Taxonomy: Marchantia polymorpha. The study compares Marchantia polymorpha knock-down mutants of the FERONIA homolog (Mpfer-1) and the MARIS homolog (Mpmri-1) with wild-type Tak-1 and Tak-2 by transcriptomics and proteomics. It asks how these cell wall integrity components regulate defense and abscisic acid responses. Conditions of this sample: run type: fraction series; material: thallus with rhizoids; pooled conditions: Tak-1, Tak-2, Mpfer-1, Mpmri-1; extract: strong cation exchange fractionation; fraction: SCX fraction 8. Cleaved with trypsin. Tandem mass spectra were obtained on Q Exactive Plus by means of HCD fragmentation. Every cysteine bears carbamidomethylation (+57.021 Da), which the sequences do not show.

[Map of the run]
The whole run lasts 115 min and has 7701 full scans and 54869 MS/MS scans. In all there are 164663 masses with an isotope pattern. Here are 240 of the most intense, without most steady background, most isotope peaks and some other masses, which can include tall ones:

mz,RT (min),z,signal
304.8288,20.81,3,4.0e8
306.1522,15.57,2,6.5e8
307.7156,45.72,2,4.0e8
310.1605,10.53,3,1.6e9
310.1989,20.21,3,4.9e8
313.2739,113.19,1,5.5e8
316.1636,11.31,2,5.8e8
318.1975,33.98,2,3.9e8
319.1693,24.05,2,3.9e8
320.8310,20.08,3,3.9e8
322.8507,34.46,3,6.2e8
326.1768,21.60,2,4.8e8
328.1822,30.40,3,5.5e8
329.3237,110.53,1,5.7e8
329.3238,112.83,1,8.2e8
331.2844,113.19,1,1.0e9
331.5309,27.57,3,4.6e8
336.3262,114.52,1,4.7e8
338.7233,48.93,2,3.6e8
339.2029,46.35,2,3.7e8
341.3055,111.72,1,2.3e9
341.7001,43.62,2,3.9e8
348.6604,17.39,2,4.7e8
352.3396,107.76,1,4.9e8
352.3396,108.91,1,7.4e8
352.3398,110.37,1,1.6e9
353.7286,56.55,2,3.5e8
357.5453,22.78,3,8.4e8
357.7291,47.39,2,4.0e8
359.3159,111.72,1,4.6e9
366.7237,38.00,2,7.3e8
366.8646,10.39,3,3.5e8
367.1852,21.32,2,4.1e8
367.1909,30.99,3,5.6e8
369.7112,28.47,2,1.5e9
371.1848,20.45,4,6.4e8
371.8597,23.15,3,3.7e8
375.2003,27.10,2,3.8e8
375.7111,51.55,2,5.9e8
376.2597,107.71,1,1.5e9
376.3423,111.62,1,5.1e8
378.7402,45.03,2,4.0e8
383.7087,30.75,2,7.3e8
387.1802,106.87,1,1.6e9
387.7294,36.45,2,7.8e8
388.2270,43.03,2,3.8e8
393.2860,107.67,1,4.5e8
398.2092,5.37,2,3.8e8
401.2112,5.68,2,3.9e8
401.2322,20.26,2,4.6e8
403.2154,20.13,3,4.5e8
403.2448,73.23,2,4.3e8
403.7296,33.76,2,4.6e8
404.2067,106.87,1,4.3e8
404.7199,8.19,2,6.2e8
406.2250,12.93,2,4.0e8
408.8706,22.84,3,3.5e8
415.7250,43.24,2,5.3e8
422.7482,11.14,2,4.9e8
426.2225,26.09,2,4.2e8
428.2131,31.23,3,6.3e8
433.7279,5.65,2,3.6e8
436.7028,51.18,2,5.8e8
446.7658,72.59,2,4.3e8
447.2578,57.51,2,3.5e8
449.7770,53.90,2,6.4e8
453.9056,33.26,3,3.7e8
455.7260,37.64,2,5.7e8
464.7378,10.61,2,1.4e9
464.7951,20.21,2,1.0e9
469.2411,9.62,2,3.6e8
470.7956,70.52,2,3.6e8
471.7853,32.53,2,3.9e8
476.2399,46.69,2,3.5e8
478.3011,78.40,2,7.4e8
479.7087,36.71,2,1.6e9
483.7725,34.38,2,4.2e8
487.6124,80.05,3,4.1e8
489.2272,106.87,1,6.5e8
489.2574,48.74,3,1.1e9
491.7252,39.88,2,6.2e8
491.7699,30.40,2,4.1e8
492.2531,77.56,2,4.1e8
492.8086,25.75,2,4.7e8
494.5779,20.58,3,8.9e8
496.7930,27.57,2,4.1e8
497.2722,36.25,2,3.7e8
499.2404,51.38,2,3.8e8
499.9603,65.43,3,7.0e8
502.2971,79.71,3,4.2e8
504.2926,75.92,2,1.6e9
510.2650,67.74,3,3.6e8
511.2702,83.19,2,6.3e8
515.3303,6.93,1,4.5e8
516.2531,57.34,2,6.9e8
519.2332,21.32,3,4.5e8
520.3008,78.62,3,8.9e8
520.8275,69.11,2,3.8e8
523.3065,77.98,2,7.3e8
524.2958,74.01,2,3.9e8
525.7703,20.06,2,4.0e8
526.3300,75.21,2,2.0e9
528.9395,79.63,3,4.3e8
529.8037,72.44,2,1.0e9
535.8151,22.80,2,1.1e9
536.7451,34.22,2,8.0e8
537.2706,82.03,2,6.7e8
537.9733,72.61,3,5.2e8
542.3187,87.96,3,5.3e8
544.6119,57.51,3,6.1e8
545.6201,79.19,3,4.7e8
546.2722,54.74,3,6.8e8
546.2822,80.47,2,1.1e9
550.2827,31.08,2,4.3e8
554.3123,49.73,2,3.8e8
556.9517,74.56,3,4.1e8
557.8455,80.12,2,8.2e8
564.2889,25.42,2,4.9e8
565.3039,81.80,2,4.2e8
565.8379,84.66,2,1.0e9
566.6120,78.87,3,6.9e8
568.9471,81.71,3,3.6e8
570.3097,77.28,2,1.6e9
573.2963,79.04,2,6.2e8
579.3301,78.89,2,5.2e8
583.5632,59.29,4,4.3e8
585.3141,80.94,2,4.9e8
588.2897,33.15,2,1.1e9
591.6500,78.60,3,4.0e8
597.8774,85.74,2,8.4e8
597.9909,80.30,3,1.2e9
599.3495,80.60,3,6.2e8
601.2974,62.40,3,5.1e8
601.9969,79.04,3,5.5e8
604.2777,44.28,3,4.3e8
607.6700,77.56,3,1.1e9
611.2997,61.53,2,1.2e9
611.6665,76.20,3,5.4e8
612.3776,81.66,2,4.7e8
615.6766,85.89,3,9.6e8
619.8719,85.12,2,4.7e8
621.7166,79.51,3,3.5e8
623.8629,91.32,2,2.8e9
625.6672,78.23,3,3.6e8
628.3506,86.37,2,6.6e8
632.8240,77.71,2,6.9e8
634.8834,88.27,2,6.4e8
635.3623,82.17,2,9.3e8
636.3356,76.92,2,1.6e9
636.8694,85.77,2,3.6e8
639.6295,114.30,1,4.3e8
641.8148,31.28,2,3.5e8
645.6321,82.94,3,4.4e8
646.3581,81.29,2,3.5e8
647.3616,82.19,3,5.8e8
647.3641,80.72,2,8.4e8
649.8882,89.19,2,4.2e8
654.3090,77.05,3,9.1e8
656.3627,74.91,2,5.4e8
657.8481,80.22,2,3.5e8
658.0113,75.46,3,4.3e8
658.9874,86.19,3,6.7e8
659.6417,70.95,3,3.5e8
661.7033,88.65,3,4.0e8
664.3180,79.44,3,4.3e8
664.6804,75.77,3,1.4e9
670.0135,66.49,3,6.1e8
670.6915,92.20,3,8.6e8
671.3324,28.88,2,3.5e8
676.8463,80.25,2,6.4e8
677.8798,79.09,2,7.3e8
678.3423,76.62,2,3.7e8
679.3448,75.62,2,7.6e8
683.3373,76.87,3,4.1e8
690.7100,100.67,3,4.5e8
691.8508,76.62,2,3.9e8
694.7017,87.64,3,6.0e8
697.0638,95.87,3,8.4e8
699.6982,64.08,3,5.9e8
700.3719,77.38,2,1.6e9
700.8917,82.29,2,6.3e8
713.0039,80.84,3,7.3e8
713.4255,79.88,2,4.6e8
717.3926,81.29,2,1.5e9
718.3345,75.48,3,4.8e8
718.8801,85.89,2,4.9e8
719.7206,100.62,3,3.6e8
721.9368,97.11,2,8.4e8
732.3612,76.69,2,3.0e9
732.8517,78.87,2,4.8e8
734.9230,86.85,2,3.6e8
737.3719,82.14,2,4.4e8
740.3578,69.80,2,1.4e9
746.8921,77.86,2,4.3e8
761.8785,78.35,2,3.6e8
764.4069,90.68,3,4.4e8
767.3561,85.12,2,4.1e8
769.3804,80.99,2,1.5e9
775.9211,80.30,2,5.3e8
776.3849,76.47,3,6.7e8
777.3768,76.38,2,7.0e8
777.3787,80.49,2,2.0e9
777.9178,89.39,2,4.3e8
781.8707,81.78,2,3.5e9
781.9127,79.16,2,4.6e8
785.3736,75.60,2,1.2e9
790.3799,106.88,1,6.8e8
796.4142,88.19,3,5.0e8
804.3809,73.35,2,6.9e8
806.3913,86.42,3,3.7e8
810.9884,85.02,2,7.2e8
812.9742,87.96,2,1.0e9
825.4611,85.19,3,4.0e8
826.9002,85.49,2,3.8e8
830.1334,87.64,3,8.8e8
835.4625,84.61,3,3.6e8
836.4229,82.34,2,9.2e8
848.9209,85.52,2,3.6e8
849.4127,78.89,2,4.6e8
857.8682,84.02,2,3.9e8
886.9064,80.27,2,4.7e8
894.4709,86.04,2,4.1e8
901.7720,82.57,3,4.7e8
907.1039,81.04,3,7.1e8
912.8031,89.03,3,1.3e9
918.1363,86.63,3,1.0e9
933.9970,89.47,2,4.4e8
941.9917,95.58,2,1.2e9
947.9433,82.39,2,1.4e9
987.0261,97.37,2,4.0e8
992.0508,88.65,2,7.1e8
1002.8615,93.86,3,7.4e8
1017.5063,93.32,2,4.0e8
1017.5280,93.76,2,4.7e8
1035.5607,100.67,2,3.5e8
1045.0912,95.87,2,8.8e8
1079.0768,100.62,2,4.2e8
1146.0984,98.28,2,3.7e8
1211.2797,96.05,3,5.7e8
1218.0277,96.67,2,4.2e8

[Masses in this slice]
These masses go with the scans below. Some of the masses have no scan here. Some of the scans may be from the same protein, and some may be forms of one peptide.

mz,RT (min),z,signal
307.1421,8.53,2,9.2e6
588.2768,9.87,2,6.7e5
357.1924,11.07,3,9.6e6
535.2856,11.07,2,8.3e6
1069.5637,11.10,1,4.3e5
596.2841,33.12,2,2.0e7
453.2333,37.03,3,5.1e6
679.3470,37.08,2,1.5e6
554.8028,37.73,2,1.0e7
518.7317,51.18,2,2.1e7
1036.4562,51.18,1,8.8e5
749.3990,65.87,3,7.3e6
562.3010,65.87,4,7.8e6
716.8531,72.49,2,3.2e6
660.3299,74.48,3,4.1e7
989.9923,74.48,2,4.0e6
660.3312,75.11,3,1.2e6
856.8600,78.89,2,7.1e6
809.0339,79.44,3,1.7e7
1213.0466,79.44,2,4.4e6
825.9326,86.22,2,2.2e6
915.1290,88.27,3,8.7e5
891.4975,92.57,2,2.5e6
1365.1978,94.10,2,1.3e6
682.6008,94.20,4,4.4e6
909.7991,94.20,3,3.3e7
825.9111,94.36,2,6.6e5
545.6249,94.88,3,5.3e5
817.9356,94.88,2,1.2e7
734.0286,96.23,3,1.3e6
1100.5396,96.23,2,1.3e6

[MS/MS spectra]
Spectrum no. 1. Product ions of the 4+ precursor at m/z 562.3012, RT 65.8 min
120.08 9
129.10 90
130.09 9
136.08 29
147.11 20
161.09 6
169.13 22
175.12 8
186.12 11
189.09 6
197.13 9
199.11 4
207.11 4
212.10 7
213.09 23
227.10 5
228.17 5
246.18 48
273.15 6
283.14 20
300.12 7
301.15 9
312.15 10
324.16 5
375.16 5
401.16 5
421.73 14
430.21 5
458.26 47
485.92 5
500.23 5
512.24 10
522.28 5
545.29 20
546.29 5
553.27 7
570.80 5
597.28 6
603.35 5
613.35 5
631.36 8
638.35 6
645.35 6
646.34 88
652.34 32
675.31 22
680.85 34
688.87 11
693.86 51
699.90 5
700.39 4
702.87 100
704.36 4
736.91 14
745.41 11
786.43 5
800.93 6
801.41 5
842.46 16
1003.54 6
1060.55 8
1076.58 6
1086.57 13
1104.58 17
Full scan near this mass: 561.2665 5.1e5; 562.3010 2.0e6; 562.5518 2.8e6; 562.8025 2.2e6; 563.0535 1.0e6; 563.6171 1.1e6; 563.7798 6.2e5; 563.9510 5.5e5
Fragment matches: y1 +K 147.11 | y2 +V 246.18 | y4 +PD 458.26 | y5 +S 545.29 | y5++ 273.15 | y6 +T 646.34 | y7 +V 745.41 | y8 +P 842.46 | y8++ 421.73 | y13++ 736.91 | b3 +DGK 301.15 | b5 +PN 512.24 | b6 +Y 675.31 | b11++ 652.34 | b12++ +T 702.87 | b14++ +PV 800.93 | y1-H2O 129.10 | y1-NH3 130.09 | y2-H2O 228.17 | b3-H2O 283.14 | b12-H2O++ 693.86 | internal TS-CO 161.09 | internal PV-CO 169.13 | internal GK 186.12 | internal TS 189.09 | internal PV 197.13 | internal TP 199.11 | internal PN 212.10 | internal PD 213.09 | internal SPD 300.12 | internal PDV 312.15 | internal TSPD 401.16 | internal PVTSPD 597.28 | Imm-Y 136.08
Ranking:
1. DGKPNYVIRPYTPVTSPDVK [0.99]
From: NADH-cytochrome b5 reductase (Mp_6g05680, A0AAF6BNX1)

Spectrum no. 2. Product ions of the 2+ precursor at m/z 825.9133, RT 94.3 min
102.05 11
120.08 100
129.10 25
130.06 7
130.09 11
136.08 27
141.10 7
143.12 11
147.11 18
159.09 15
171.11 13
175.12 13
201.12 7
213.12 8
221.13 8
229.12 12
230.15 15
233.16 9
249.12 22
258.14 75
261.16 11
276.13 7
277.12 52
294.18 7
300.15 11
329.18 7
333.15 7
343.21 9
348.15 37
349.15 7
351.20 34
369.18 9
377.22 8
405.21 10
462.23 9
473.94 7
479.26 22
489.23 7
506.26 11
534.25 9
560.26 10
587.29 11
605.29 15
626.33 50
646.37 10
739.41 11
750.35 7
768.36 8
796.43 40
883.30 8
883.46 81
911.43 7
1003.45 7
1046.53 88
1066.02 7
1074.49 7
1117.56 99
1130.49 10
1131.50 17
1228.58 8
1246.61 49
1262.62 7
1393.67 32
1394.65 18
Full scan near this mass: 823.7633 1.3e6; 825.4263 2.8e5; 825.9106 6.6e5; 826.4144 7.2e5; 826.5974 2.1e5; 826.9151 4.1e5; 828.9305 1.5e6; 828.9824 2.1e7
Fragment matches: y1 +K 147.11 | y2 +F 294.18 | y3 +G 351.20 | y4 +Q 479.26 | y5 +F 626.33 | y6 +I 739.41 | y7 +G 796.43 | y8 +S 883.46 | y9 +Y 1046.53 | y10 +A 1117.56 | y11 +E 1246.61 | y12 +F 1393.67 | b3 +SGI 258.14 | b4 +F 405.21 | b5 +E 534.25 | b6 +A 605.29 | b7 +Y 768.36 | y1-H2O 129.10 | y1-NH3 130.09 | y4-NH3 462.23 | y11-H2O 1228.58 | b6-H2O 587.29 | b7-H2O 750.35 | a3 230.15 | a4 377.22 | a5 506.26 | internal GI-CO 143.12 | internal GI 171.11 | internal IF-CO 233.16 | internal FE-CO 249.12 | internal IF 261.16 | internal FQ 276.13 | internal FE 277.12 | internal FQG 333.15 | internal FEA 348.15 | Imm-E 102.05 | Imm-F 120.08 | Imm-Y 136.08
Ranking:
1. SGIFEAYSGIFQGFK [0.99]
From: Importin N-terminal domain-containing protein (AXG93_369s1380, A0A176VSM4)

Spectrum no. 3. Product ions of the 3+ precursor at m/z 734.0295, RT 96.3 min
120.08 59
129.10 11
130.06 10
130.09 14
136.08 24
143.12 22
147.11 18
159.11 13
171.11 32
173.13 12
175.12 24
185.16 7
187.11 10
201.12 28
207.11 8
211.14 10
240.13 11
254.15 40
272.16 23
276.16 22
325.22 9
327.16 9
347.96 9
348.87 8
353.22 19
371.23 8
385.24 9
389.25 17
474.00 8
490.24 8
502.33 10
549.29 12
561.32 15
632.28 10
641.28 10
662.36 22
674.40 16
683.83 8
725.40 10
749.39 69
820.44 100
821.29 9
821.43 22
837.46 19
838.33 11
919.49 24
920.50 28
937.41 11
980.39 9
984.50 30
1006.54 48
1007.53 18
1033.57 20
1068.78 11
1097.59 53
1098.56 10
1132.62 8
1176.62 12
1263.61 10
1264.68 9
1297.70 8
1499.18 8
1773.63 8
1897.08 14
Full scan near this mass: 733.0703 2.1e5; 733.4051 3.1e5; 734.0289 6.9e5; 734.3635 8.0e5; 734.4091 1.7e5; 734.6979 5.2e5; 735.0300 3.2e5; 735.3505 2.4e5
Fragment matches: y1 +R 175.12 | y2 +T 276.16 | y3 +L 389.25 | y4 +L 502.33 | y5 +C 662.36 | y6 +S 749.39 | y7 +A 820.44 | y8 +V 919.49 | y9 +S 1006.54 | y11 +GL 1176.62 | b8 838.33 | b9 +V 937.41 | internal LSVA 371.23 | Imm-F 120.08
Ranking:
1. FGFDDANAVSGLSVASCLLTR [0.99]
From: NADH-cytochrome b5 reductase (Mp_6g05680, A0AAF6BNX1)

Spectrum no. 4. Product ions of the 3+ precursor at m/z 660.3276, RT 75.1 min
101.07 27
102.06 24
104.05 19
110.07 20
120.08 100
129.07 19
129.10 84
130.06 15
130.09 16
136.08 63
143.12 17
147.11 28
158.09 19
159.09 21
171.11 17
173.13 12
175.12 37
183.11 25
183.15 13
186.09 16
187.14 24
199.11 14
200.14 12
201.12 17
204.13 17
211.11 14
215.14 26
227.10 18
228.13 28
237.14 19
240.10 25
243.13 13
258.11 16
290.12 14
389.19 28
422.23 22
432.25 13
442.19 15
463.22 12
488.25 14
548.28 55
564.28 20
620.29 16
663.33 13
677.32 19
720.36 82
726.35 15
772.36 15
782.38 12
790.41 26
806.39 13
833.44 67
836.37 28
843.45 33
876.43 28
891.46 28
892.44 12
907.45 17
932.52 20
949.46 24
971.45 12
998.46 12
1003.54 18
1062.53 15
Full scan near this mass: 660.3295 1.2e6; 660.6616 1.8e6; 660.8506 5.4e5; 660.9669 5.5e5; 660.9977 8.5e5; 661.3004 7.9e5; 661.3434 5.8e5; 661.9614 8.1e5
Fragment matches: y1 +K 147.11 | y7 836.37 | y8 +L 949.46 | y9 +I 1062.53 | y13++ 782.38 | y15++ +ST 876.43 | b2 +LN 228.13 | y1-H2O 129.10 | y1-NH3 130.09 | b2-NH3 211.11 | b7-NH3 772.36 | a2 200.14 | Imm-Q 101.07 | Imm-E 102.06 | Imm-M 104.05
Ranking:
1. LNSTLEMQILSSDDREK [0.90]
From: Importin N-terminal domain-containing protein (AXG93_369s1380, A0A176VSM4)

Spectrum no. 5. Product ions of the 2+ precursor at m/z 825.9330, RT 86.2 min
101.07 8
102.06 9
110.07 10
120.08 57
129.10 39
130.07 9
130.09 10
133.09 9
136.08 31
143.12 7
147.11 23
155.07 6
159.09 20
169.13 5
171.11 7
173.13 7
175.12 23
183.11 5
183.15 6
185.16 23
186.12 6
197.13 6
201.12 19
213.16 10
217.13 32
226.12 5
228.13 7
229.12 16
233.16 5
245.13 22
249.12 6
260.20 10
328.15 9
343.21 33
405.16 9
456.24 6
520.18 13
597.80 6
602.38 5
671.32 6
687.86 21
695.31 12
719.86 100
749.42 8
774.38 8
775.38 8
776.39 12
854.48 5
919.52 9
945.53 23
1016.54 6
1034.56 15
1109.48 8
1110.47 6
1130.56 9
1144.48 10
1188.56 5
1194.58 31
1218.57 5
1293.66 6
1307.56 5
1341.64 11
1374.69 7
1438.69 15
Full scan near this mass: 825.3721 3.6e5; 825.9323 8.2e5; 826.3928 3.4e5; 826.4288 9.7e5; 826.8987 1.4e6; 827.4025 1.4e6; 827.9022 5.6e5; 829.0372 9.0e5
Fragment matches: y1 +K 147.11 | y2 +L 260.20 | y5 +TQL 602.38 | y6 +M[Oxidation] 749.42 | y8 +GI 919.52 | y9 +D 1034.56 | y10 +C 1194.58 | y10++ 597.80 | y11 +F 1341.64 | y11++ 671.32 | y12 +P 1438.69 | y12++ 719.86 | y13++ +L 776.39 | b2 +VL 213.16 | y1-H2O 129.10 | y1-NH3 130.09 | y9-H2O 1016.54 | y12-CH4SO++ 687.86 | a2 185.16 | internal GI-CO 143.12 | internal GI 171.11 | internal PF-CO 217.13 | internal PF 245.13 | internal PFC 405.16 | internal PFCD 520.18 | Imm-Q 101.07 | Imm-F 120.08
Ranking:
1. VLPFCDGIM[Oxidation]TQLLK [0.99]
From: Importin N-terminal domain-containing protein (AXG93_369s1380, A0A176VSM4)

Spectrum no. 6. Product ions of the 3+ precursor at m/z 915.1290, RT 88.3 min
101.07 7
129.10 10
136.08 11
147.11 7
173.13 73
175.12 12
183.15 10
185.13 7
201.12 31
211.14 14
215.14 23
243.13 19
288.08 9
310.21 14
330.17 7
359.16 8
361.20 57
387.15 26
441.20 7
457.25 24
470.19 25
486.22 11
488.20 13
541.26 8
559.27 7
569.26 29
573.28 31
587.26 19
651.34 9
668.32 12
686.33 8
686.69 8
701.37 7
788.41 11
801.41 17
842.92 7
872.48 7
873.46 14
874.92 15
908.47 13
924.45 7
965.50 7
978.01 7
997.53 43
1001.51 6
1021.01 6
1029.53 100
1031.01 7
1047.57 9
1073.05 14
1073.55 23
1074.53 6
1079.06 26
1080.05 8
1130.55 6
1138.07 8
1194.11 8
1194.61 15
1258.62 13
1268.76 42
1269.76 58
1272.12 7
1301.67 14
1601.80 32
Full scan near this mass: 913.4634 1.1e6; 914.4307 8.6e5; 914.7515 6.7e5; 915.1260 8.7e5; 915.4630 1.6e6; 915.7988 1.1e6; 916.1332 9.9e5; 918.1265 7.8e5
Fragment matches: y1 +R 175.12 | y2 +W 361.20 | y4 +PD 573.28 | y5 +K 701.37 | y6 +S 788.41 | y8 +NV 1001.51 | y9 +E 1130.55 | y10 +Q 1258.62 | y13 +PFV 1601.80 | y13++ 801.41 | y14++ +M[Oxidation] 874.92 | y15++ +V 924.45 | y17++ +PL 1029.53 | y18++ +V 1079.06 | y22++ 1272.12 | b2 +TV 201.12 | b5 +GDD 488.20 | b6 +V 587.26 | b7 +V 686.33 | y14-CH4SO++ 842.92 | y17-CH4SO++ 997.53 | y17-NH3++ 1021.01 | b5-H2O 470.19 | b6-H2O 569.26 | b7-H2O 668.32 | a2 173.13 | a6 559.27 | internal PL-CO 183.15 | internal PL 211.14 | internal GDD 288.08 | internal VPL 310.21 | internal VGDD 387.15 | internal PLVM[Oxidation] 457.25 | Imm-Q 101.07
Ranking:
1. TVGDDVVPLVM[Oxidation]PFVQENVSKPDWR [0.99]
From: Importin N-terminal domain-containing protein (AXG93_369s1380, A0A176VSM4)

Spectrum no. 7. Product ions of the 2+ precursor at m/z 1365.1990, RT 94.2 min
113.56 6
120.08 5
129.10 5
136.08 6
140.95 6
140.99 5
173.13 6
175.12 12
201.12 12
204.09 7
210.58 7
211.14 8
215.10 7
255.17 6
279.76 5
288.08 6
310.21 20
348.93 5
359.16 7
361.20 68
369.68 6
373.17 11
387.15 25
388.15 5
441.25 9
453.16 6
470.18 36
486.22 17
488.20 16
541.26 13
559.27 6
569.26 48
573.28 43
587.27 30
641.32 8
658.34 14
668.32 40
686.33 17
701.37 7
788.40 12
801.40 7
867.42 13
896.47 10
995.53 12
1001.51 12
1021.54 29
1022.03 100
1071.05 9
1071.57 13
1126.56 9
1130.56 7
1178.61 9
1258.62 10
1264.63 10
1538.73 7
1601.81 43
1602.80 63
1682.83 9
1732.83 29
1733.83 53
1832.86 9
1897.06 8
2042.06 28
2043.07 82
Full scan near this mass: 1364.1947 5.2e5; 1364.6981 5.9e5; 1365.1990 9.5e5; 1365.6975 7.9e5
Fragment matches: y1 +R 175.12 | y2 +W 361.20 | y4 +PD 573.28 | y5 +K 701.37 | y6 +S 788.40 | y8 +NV 1001.51 | y9 +E 1130.56 | y10 +Q 1258.62 | y13 +PFV 1601.81 | y13++ 801.40 | y14 +M 1732.83 | y17 +PLV 2042.06 | y17++ 1021.54 | y18++ +V 1071.05 | b2 +TV 201.12 | b4 +GD 373.17 | b5 +D 488.20 | b6 +V 587.27 | b7 +V 686.33 | b9 +PL 896.47 | b10 +V 995.53 | b11 +M 1126.56 | b5-H2O 470.18 | b6-H2O 569.26 | b7-H2O 668.32 | a2 173.13 | a6 559.27 | a7 658.34 | internal PL 211.14 | internal DV 215.10 | internal GDD 288.08 | internal VPL 310.21 | internal VGDD 387.15 | internal PLVM 441.25 | Imm-F 120.08 | y17++ isotope 1022.03 | y13 isotope 1602.80 | y14 isotope 1733.83 | y17 isotope 2043.07
Ranking:
1. TVGDDVVPLVMPFVQENVSKPDWR as its M+2 isotope [0.99]
From: Importin N-terminal domain-containing protein (AXG93_369s1380, A0A176VSM4)

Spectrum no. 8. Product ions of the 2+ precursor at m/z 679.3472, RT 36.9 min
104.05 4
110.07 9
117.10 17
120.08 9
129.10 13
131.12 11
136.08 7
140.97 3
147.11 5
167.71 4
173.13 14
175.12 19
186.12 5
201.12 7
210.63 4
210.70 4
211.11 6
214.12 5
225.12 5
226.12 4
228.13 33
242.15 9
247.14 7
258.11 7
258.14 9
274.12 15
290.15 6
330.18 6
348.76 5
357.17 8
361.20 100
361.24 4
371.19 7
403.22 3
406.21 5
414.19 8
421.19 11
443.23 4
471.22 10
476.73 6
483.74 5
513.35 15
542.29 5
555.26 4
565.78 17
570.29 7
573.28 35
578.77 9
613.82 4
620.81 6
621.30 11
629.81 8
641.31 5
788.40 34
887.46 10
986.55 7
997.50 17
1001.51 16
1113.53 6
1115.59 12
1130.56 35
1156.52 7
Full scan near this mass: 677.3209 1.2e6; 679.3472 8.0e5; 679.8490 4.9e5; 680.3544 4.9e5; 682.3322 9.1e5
Relative to scan 6, this peptide measures about 1385.69 Da lighter. Shared peaks include scan 6's y1, y2, y4, y6, y8 and y9.
Fragment matches: y1 +R 175.12 | y2 +W 361.20 | y4 +PD 573.28 | y6 +SK 788.40 | y8 +NV 1001.51 | y9 +E 1130.56 | y9++ 565.78 | y10++ +Q 629.81 | b2 +VQ 228.13 | b3 +E 357.17 | b4 +N 471.22 | b5 +V 570.29 | b9 997.50 | y9-NH3 1113.53 | y10-H2O++ 620.81 | y10-NH3++ 621.30 | b2-NH3 211.11 | a5 542.29 | internal NV-CO 186.12 | internal NV 214.12 | internal QE 258.11
Ranking:
1. VQENVSKPDWR [0.99]
From: Importin N-terminal domain-containing protein (AXG93_369s1380, A0A176VSM4)

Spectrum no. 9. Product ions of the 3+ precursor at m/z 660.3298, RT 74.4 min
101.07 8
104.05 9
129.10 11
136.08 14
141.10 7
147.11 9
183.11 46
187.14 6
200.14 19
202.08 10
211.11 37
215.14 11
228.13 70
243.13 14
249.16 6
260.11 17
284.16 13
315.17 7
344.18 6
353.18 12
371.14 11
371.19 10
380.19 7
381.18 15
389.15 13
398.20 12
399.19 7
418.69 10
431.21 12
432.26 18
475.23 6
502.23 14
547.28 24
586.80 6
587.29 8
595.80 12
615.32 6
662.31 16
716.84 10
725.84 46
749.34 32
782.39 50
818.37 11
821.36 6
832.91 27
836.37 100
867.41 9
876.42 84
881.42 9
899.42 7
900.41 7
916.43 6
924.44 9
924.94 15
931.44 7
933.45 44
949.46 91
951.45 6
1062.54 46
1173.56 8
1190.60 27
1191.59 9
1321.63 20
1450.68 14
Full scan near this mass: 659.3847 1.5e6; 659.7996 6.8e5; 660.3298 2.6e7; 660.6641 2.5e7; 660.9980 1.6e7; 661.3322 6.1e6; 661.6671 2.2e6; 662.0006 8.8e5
Same precursor as scan 4. Shared peaks include scan 4's b2, y1, y7, y8, y9, y13++ and y15++.
Fragment matches: y1 +K 147.11 | y3 +RE 432.26 | y4 +D 547.28 | y5 +D 662.31 | y6 +S 749.34 | y7 +S 836.37 | y7++ 418.69 | y8 +L 949.46 | y8++ 475.23 | y9 +I 1062.54 | y10 +Q 1190.60 | y10++ 595.80 | y11 +M 1321.63 | y12 +E 1450.68 | y12++ 725.84 | y13++ +L 782.39 | y14++ +T 832.91 | y15++ +S 876.42 | y16++ +N 933.45 | b2 +LN 228.13 | b3 +S 315.17 | y1-H2O 129.10 | y7-H2O 818.37 | y8-H2O 931.44 | y10-H2O++ 586.80 | y10-NH3++ 587.29 | y12-H2O++ 716.84 | y15-H2O++ 867.41 | y16-H2O++ 924.44 | y16-NH3++ 924.94 | b2-NH3 211.11 | b4-H2O 398.20 | b4-NH3 399.19 | b8-H2O 899.42 | b8-NH3 900.41 | a2 200.14 | internal TL-CO 187.14 | internal NS 202.08 | internal TL 215.14 | internal LE 243.13 | internal MQ 260.11 | internal TLE 344.18 | internal EMQ 389.15 | internal STLE 431.21 | internal LEMQ 502.23 | Imm-Q 101.07 | Imm-M 104.05
Ranking:
1. LNSTLEMQILSSDDREK [0.99]
From: Importin N-terminal domain-containing protein (AXG93_369s1380, A0A176VSM4)

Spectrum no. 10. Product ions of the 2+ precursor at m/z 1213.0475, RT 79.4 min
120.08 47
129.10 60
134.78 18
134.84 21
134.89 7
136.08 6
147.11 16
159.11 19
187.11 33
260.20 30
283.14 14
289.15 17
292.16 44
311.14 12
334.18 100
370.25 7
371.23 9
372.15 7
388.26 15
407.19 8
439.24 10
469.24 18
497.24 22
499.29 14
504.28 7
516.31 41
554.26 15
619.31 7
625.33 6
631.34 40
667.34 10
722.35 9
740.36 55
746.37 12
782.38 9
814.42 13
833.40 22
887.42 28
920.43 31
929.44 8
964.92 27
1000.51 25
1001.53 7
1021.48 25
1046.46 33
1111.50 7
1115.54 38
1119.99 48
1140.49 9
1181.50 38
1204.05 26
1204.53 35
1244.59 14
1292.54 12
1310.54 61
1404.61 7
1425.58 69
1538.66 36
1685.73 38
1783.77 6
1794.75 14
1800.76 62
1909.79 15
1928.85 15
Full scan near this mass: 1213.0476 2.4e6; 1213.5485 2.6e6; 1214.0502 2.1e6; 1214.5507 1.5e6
Fragment matches: y1 +K 147.11 | y2 +L 260.20 | y3 +Q 388.26 | y4 +Q 516.31 | y5 +D 631.34 | y6 +D 746.37 | y7 +S 833.40 | y8 +S 920.43 | y9 +T 1021.48 | y10 +C 1181.50 | y11 +E 1310.54 | y12 +D 1425.58 | y13 +L 1538.66 | y14 +F 1685.73 | y15 +D 1800.76 | y16 +K 1928.85 | y16++ 964.92 | y17++ +Y 1046.46 | y18++ +F 1119.99 | b2 +SV 187.11 | b3 +F 334.18 | b4 +Y 497.24 | b5 +K 625.33 | b6 +D 740.36 | b7 +F 887.42 | b8 +L 1000.51 | b9 +D 1115.54 | b10 +E 1244.59 | b11 +C 1404.61 | b15 1794.75 | b16 +D 1909.79 | y1-H2O 129.10 | y3-H2O 370.25 | y3-NH3 371.23 | y4-NH3 499.29 | y11-H2O 1292.54 | b6-H2O 722.35 | a2 159.11 | a4 469.24 | prec-H2O++ 1204.05 | prec-NH3++ 1204.53 | internal FY-CO 283.14 | internal YK 292.16 | internal FY 311.14 | internal DQQ 372.15 | internal YKD 407.19 | internal FYK 439.24 | internal KDFL 504.28 | internal FYKD 554.26 | Imm-F 120.08 | Imm-Y 136.08
Ranking:
1. SVFYKDFLDECTSSDDQQLK [0.99]
From: Importin N-terminal domain-containing protein (AXG93_369s1380, A0A176VSM4)

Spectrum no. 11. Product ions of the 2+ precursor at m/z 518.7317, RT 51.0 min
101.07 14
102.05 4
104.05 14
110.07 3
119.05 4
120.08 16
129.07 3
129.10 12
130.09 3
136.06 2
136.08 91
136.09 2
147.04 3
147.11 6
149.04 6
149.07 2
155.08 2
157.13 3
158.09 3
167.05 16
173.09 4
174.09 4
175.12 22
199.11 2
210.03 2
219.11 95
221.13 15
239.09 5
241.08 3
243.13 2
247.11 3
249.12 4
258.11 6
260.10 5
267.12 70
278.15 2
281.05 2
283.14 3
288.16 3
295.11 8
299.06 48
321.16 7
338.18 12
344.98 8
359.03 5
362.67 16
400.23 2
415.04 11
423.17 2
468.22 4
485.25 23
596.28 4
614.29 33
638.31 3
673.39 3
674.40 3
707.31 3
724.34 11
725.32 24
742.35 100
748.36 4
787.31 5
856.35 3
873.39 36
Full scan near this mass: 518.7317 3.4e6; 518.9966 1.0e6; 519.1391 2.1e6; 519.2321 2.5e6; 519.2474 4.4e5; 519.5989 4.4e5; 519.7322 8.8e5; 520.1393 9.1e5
Fragment matches: y1 +R 175.12 | y2 +Y 338.18 | y3 +F 485.25 | y4 +E 614.29 | y5 +Q 742.35 | y6 +M 873.39 | b2 +YM 295.11 | b3 +Q 423.17 | y1-NH3 158.09 | y2-NH3 321.16 | y3-NH3 468.22 | y4-H2O 596.28 | y5-H2O 724.34 | y5-NH3 725.32 | y5-H2O++ 362.67 | a2 267.12 | internal QE 258.11 | internal MQ 260.10 | Imm-Q 101.07 | Imm-E 102.05 | Imm-M 104.05 | Imm-F 120.08 | Imm-Y 136.08
Ranking:
1. YMQEFYR [0.99]
From: Importin N-terminal domain-containing protein (AXG93_369s1380, A0A176VSM4)

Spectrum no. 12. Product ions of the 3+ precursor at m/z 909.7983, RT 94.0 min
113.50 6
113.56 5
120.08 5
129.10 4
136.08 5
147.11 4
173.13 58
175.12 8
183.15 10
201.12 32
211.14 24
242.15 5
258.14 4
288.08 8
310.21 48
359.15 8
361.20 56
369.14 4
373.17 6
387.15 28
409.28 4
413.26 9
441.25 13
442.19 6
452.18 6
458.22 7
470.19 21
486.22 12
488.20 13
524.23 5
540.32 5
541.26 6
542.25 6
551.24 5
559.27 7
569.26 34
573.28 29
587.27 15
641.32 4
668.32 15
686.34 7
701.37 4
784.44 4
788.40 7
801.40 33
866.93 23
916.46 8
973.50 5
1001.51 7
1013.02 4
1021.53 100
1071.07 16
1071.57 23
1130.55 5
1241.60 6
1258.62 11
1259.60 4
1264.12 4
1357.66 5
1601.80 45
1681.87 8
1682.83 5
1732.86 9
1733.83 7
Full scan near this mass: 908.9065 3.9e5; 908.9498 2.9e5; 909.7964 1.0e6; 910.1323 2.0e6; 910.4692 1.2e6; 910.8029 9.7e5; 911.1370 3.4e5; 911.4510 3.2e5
Against scan 6, the neutral mass is about 15.99 Da lighter. Recurring here: scan 6's y4, y5, y6, y8, y9, y10, y13 and y13++. Moved by the same mass, divided by the ion's charge: that scan's y14++ to 866.93, y15++ to 916.46, y17++ to 1021.53, y18++ to 1071.07, y22++ to 1264.12.
Fragment matches: y1 +R 175.12 | y2 +W 361.20 | y4 +PD 573.28 | y5 +K 701.37 | y6 +S 788.40 | y8 +NV 1001.51 | y9 +E 1130.55 | y10 +Q 1258.62 | y13 +PFV 1601.80 | y13++ 801.40 | y14 +M 1732.86 | y14++ 866.93 | y15++ +V 916.46 | y17++ +PL 1021.53 | y18++ +V 1071.07 | y22++ 1264.12 | b2 +TV 201.12 | b3 +G 258.14 | b4 +D 373.17 | b5 +D 488.20 | b6 +V 587.27 | b7 +V 686.34 | y17-NH3++ 1013.02 | b5-H2O 470.19 | b6-H2O 569.26 | b7-H2O 668.32 | a2 173.13 | a6 559.27 | internal PL-CO 183.15 | internal PL 211.14 | internal GDD 288.08 | internal VPL 310.21 | internal VGDD 387.15 | internal VVPL 409.28 | internal PLVM 441.25 | Imm-F 120.08 | y18++ isotope 1071.57
Ranking:
1. TVGDDVVPLVMPFVQENVSKPDWR [0.99]
From: Importin N-terminal domain-containing protein (AXG93_369s1380, A0A176VSM4)

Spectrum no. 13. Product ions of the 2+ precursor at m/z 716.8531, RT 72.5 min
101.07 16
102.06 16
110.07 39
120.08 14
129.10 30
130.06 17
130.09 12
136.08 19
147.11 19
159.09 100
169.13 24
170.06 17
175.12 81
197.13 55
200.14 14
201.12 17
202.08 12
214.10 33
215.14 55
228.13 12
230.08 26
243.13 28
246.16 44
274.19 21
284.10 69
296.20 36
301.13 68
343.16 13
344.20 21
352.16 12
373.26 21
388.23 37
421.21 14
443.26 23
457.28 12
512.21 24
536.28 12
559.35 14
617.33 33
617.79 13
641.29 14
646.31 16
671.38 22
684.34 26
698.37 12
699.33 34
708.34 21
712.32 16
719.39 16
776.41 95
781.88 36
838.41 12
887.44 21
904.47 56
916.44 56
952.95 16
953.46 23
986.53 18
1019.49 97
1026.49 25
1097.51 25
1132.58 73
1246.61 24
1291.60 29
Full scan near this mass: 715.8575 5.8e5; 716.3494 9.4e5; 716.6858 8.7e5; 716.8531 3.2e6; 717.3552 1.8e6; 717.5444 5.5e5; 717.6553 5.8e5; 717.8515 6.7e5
Fragment matches: y1 +R 175.12 | y2 +V 274.19 | y3 +V 373.26 | y5 +SV 559.35 | y6 +C 719.39 | y7 +G 776.41 | y8 +Q 904.47 | y9 +D 1019.49 | y10 +L 1132.58 | b2 +WN 301.13 | y8-NH3 887.44 | b2-NH3 284.10 | b4-NH3 512.21 | prec-NH3++ 708.34 | internal NL-CO 200.14 | internal NL 228.13 | internal NLD 343.16 | Imm-Q 101.07 | Imm-W 159.09
Ranking:
1. WNLDQGCSVVVR [0.99]
From: NADP-dependent oxidoreductase domain-containing protein (AXG93_369s1240, A0A176VSN9)

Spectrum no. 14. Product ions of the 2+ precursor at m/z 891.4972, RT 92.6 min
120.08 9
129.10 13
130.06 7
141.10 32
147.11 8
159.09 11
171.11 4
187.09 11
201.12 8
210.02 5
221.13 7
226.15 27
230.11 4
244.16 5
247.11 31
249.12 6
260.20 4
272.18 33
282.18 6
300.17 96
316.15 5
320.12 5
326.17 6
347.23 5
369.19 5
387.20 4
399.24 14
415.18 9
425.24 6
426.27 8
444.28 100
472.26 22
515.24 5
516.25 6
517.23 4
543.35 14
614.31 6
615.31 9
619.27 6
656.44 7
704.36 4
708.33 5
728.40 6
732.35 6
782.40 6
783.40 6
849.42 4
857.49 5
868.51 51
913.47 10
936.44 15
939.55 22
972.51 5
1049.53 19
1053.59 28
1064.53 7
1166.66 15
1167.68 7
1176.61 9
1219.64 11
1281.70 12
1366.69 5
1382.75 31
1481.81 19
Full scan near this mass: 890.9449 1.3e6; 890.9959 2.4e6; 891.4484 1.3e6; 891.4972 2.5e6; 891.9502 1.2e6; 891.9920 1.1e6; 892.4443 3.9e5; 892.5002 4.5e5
Fragment matches: y1 +K 147.11 | y2 +L 260.20 | y3 +S 347.23 | y4 +P 444.28 | y5 +V 543.35 | y6 +I 656.44 | y8 +PD 868.51 | y9 +A 939.55 | y10 +N 1053.59 | y12 +DL 1281.70 | y13 +T 1382.75 | y14 +V 1481.81 | b2 +LW 300.17 | b3 +V 399.24 | b5 +TD 615.31 | b6 +L 728.40 | b8 +NA 913.47 | y1-H2O 129.10 | y4-H2O 426.27 | a2 272.18 | internal VT 201.12 | internal VTD 316.15 | internal PDI 326.17 | internal WVT-H2O 369.19 | internal WVT 387.20 | internal PDIV 425.24 | Imm-W 159.09
Ranking:
1. LWVTDLNAPDIVPSLK as its M+1 isotope [0.99]
From: NADP-dependent oxidoreductase domain-containing protein (AXG93_369s1240, A0A176VSN9)

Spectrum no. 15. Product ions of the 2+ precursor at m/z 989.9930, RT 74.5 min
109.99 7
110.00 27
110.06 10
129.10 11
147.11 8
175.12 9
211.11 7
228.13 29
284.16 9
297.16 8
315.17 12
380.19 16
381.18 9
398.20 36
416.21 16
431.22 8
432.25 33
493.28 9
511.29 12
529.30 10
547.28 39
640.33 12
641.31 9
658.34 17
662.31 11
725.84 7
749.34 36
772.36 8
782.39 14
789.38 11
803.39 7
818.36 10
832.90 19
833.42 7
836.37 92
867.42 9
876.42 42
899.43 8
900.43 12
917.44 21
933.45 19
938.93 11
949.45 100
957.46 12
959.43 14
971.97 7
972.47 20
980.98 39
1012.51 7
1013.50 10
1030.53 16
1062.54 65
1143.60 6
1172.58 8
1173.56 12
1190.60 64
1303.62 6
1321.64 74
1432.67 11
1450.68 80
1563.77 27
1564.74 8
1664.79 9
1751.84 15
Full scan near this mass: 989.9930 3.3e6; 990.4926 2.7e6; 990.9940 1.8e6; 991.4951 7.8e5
Same neutral mass as scan 9, in a different charge state and at about the same time. Shared peaks include that scan's y10, y11, y12, y12++, y13++, y14++, y15++ and y16++.
Fragment matches: y1 +K 147.11 | y3 +RE 432.25 | y4 +D 547.28 | y5 +D 662.31 | y6 +S 749.34 | y7 +S 836.37 | y8 +L 949.45 | y9 +I 1062.54 | y10 +Q 1190.60 | y11 +M 1321.64 | y12 +E 1450.68 | y12++ 725.84 | y13 +L 1563.77 | y13++ 782.39 | y14 +T 1664.79 | y14++ 832.90 | y15 +S 1751.84 | y15++ 876.42 | y16++ +N 933.45 | b2 +LN 228.13 | b3 +S 315.17 | b4 +T 416.21 | b5 +L 529.30 | b6 +E 658.34 | b7 +M 789.38 | b8 +Q 917.44 | b10 +IL 1143.60 | y1-H2O 129.10 | y7-H2O 818.36 | y10-H2O 1172.58 | y10-NH3 1173.56 | y11-H2O 1303.62 | y12-H2O 1432.67 | y15-H2O++ 867.42 | b2-NH3 211.11 | b3-H2O 297.16 | b4-H2O 398.20 | b5-H2O 511.29 | b6-H2O 640.33 | b6-NH3 641.31 | b7-NH3 772.36 | b8-H2O 899.43 | b9-H2O 1012.51 | b9-NH3 1013.50 | prec-H2O++ 980.98
Ranking:
1. LNSTLEMQILSSDDREK [0.99]
From: Importin N-terminal domain-containing protein (AXG93_369s1380, A0A176VSM4)

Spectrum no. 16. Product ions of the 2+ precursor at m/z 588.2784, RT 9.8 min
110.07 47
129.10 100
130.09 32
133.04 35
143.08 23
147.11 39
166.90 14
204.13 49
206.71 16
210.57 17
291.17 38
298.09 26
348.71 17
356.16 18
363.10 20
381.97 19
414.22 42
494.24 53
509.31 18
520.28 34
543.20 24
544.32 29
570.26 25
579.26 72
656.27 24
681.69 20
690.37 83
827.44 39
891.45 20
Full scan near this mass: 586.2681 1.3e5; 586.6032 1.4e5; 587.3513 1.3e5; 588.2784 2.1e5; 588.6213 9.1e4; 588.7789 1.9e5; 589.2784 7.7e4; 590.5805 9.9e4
Fragment matches: y1 +K 147.11 | y2 +G 204.13 | y3 +S 291.17 | y6 +SAA 520.28 | y8 +GI 690.37 | y9 +H 827.44 | y9++ 414.22 | y10++ +C 494.24 | b5 543.20 | b6 +I 656.27 | y1-H2O 129.10 | y1-NH3 130.09 | prec-H2O++ 579.26 | internal AA 143.08 | internal CH 298.09 | Imm-H 110.07 | Imm-C(cam) 133.04
Ranking:
1. STCHGISAASGK [0.80]
2. STCHGISSAAGK [0.15]
More than one sequence is compatible with the scan.
From: Major facilitator superfamily (MFS) profile domain-containing protein (AXG93_2786s1010, A0A176W3Z9), if the peptide is right

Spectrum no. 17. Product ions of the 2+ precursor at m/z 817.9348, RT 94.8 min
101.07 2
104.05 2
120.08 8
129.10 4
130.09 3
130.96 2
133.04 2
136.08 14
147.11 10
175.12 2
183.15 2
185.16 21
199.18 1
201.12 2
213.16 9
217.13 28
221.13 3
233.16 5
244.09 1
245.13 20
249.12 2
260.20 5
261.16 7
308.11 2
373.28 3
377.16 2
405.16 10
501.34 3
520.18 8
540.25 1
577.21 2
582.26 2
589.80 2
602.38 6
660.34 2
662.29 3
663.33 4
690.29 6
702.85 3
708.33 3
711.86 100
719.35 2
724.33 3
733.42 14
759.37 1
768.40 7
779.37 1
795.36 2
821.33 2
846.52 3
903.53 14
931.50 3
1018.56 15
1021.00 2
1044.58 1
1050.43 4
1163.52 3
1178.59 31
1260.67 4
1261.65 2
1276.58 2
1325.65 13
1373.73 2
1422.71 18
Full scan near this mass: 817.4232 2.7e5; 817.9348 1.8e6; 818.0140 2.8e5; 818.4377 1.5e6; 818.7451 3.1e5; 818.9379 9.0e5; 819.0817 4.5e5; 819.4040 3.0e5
Relative to scan 5, the neutral mass is about 16.00 Da lighter. The peaks in common include that scan's b2, y1, y2 and y5. Shifted by that mass, divided by the ion's charge: that scan's y6 to 733.42, y8 to 903.53, y9 to 1018.56, y10 to 1178.59, y10++ to 589.80.
Fragment matches: y1 +K 147.11 | y2 +L 260.20 | y3 +L 373.28 | y4 +Q 501.34 | y5 +T 602.38 | y6 +M 733.42 | y7 +I 846.52 | y8 +G 903.53 | y9 +D 1018.56 | y10 +C 1178.59 | y10++ 589.80 | y11 +F 1325.65 | y11++ 663.33 | y12 +P 1422.71 | y12++ 711.86 | y13++ +L 768.40 | b2 +VL 213.16 | y1-H2O 129.10 | y1-NH3 130.09 | y12-H2O++ 702.85 | a2 185.16 | internal PF-CO 217.13 | internal PF 245.13 | internal FC 308.11 | internal PFC 405.16 | internal PFCD 520.18 | internal PFCDG 577.21 | internal PFCDGI 690.29 | Imm-Q 101.07 | Imm-M 104.05 | Imm-F 120.08 | Imm-C(cam) 133.04
Ranking:
1. VLPFCDGIMTQLLK [0.99]
From: Importin N-terminal domain-containing protein (AXG93_369s1380, A0A176VSM4)

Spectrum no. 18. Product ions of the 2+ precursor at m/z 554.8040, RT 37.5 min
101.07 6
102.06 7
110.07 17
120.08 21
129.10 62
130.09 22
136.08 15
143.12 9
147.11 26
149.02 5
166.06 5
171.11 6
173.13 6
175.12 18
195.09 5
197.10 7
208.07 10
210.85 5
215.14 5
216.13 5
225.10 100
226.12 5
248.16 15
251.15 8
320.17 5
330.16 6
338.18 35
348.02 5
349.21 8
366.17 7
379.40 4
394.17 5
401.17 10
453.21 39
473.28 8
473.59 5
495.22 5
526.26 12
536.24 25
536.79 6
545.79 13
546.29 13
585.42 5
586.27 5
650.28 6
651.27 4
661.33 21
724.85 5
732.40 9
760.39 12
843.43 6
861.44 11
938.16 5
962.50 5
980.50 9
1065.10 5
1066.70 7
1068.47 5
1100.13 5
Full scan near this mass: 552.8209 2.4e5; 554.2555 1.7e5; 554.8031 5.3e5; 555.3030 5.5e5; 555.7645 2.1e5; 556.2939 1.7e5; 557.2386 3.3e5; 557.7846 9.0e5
Fragment matches: y1 +K 147.11 | y2 +T 248.16 | y3 +T 349.21 | b3 +RED 401.17 | b5 +IF 661.33 | b6 +V 760.39 | b7 +T 861.44 | b8 +T 962.50 | y1-H2O 129.10 | y1-NH3 130.09 | b7-H2O 843.43 | a6 732.40 | prec-H2O++ 545.79 | prec-NH3++ 546.29 | Imm-E 102.06 | Imm-F 120.08
Ranking:
1. REDIFVTTK [0.75]
From: NADP-dependent oxidoreductase domain-containing protein (AXG93_369s1240, A0A176VSN9), if the peptide is right

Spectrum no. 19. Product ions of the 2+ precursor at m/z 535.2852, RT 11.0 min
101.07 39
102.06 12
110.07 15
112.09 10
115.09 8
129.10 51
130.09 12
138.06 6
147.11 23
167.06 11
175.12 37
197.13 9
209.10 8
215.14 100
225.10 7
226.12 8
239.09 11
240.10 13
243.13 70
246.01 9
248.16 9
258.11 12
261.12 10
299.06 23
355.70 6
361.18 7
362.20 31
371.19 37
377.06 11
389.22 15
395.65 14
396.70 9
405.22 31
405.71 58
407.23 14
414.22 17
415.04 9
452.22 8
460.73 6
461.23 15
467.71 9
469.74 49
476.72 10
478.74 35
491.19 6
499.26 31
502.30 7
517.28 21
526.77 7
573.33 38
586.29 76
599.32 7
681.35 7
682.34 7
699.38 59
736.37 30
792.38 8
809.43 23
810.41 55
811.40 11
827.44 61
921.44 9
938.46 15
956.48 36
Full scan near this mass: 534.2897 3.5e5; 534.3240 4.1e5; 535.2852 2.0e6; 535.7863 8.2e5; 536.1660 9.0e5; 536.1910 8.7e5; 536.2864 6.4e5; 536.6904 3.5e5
Fragment matches: y1 +K 147.11 | y2 +T 248.16 | y3 +N 362.20 | y4 +H 499.26 | y5 +S 586.29 | y6 +L 699.38 | y7 +Q 827.44 | y7++ 414.22 | y8 +E 956.48 | y8++ 478.74 | b2 +IE 243.13 | b3 +Q 371.19 | y1-H2O 129.10 | y1-NH3 130.09 | y7-H2O 809.43 | y7-NH3 810.41 | y7-H2O++ 405.22 | y7-NH3++ 405.71 | y8-H2O 938.46 | y8-H2O++ 469.74 | a2 215.14 | prec-NH3++ 526.77 | internal SH 225.10 | internal EQ-H2O 240.10 | internal EQ 258.11 | Imm-Q 101.07 | Imm-E 102.06 | Imm-H 110.07
Ranking:
1. IEQLSHNTK [0.99]
From: NADH-cytochrome b5 reductase (Mp_6g05680, A0AAF6BNX1)

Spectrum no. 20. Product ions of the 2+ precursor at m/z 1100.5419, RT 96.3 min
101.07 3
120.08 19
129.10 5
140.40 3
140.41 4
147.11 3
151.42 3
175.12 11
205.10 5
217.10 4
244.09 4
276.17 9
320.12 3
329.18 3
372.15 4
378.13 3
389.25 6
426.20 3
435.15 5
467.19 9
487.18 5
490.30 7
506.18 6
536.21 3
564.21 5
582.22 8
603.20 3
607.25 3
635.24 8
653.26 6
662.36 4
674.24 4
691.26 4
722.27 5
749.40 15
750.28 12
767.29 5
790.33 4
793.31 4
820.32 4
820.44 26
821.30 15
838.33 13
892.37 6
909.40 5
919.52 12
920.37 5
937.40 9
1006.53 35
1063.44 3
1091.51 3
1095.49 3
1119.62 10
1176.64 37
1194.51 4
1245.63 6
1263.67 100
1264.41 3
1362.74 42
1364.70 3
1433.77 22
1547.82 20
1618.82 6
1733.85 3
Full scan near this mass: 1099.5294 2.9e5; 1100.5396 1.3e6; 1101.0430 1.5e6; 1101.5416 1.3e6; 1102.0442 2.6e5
The same neutral mass as scan 3, at another charge and at about the same time. Recurring here: scan 3's y1, y2, y3, y5, y6, y7, y9 and y11.
Fragment matches: y1 +R 175.12 | y2 +T 276.17 | y3 +L 389.25 | y5 +CL 662.36 | y6 +S 749.40 | y7 +A 820.44 | y8 +V 919.52 | y9 +S 1006.53 | y10 +L 1119.62 | y11 +G 1176.64 | y12 +S 1263.67 | y13 +V 1362.74 | y14 +A 1433.77 | y15 +N 1547.82 | b2 +FG 205.10 | b4 +FD 467.19 | b5 +D 582.22 | b6 +A 653.26 | b7 +N 767.29 | b8 +A 838.33 | b9 +V 937.40 | b5-H2O 564.21 | b6-H2O 635.24 | b7-NH3 750.28 | b8-H2O 820.32 | b8-NH3 821.30 | b9-NH3 920.37 | b11-H2O 1063.44 | prec-H2O++ 1091.51 | internal GFD 320.12 | internal DANA 372.15 | internal FDD 378.13 | internal GFDD 435.15 | Imm-F 120.08
Ranking:
1. FGFDDANAVSGLSVASCLLTR [0.99]
From: NADH-cytochrome b5 reductase (Mp_6g05680, A0AAF6BNX1)

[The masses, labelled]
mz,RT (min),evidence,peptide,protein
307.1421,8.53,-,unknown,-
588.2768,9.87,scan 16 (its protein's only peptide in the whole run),STCHGISAASGK (uncertain),"Major facilitator superfamily (MFS) profile domain-containing protein (A0A176W3Z9), if the peptide is right (rests on one peptide)"
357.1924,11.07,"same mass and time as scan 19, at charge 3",IEQLSHNTK,NADH-cytochrome b5 reductase (A0AAF6BNX1)
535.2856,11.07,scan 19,IEQLSHNTK,NADH-cytochrome b5 reductase (A0AAF6BNX1)
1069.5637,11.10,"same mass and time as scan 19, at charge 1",IEQLSHNTK,NADH-cytochrome b5 reductase (A0AAF6BNX1)
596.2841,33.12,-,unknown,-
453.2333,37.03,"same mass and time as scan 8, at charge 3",VQENVSKPDWR,Importin N-terminal domain-containing protein (A0A176VSM4)
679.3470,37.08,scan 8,VQENVSKPDWR,Importin N-terminal domain-containing protein (A0A176VSM4)
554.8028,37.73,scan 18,REDIFVTTK (uncertain),"NADP-dependent oxidoreductase domain-containing protein (A0A176VSN9), if the peptide is right"
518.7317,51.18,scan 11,YMQEFYR,Importin N-terminal domain-containing protein (A0A176VSM4)
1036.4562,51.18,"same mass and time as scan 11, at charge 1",YMQEFYR,Importin N-terminal domain-containing protein (A0A176VSM4)
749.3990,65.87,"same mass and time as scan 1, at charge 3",DGKPNYVIRPYTPVTSPDVK,NADH-cytochrome b5 reductase (A0AAF6BNX1)
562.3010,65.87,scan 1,DGKPNYVIRPYTPVTSPDVK,NADH-cytochrome b5 reductase (A0AAF6BNX1)
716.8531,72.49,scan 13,WNLDQGCSVVVR,NADP-dependent oxidoreductase domain-containing protein (A0A176VSN9)
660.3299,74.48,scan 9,LNSTLEMQILSSDDREK,Importin N-terminal domain-containing protein (A0A176VSM4)
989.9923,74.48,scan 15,LNSTLEMQILSSDDREK,Importin N-terminal domain-containing protein (A0A176VSM4)
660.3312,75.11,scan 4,LNSTLEMQILSSDDREK,Importin N-terminal domain-containing protein (A0A176VSM4)
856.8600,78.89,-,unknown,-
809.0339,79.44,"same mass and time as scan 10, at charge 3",SVFYKDFLDECTSSDDQQLK,Importin N-terminal domain-containing protein (A0A176VSM4)
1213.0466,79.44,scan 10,SVFYKDFLDECTSSDDQQLK,Importin N-terminal domain-containing protein (A0A176VSM4)
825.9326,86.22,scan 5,VLPFCDGIM[Oxidation]TQLLK,Importin N-terminal domain-containing protein (A0A176VSM4)
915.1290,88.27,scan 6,TVGDDVVPLVM[Oxidation]PFVQENVSKPDWR,Importin N-terminal domain-containing protein (A0A176VSM4)
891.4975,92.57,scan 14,LWVTDLNAPDIVPSLK as its M+1 isotope,NADP-dependent oxidoreductase domain-containing protein (A0A176VSN9)
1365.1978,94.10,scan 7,TVGDDVVPLVMPFVQENVSKPDWR as its M+2 isotope,Importin N-terminal domain-containing protein (A0A176VSM4)
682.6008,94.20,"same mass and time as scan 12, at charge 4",TVGDDVVPLVMPFVQENVSKPDWR,Importin N-terminal domain-containing protein (A0A176VSM4)
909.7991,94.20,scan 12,TVGDDVVPLVMPFVQENVSKPDWR,Importin N-terminal domain-containing protein (A0A176VSM4)
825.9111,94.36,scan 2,SGIFEAYSGIFQGFK,Importin N-terminal domain-containing protein (A0A176VSM4)
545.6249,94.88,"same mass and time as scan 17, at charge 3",VLPFCDGIMTQLLK,Importin N-terminal domain-containing protein (A0A176VSM4)
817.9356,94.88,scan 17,VLPFCDGIMTQLLK,Importin N-terminal domain-containing protein (A0A176VSM4)
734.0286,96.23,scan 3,FGFDDANAVSGLSVASCLLTR,NADH-cytochrome b5 reductase (A0AAF6BNX1)
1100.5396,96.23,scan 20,FGFDDANAVSGLSVASCLLTR,NADH-cytochrome b5 reductase (A0AAF6BNX1)

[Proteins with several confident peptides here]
- Scans 1, 3, 19 and 20: 3 peptides of NADH-cytochrome b5 reductase (Mp_6g05680, A0AAF6BNX1). These scans cover residues 149-157, 161-181 and 190-209 of its 393 residues.
- Scans 2, 4, 5, 6, 7, 8, 9, 10, 11, 12, 15 and 17: 7 peptides of Importin N-terminal domain-containing protein (AXG93_369s1380, A0A176VSM4). These scans cover residues 363-386, 560-576, 649-655, 688-701, 768-782 and 839-858 of its 874 residues.
- Scans 13 and 14: 2 peptides of NADP-dependent oxidoreductase domain-containing protein (AXG93_369s1240, A0A176VSN9). These scans cover residues 83-98 and 254-265 of its 322 residues. Scan 18 may belong here too.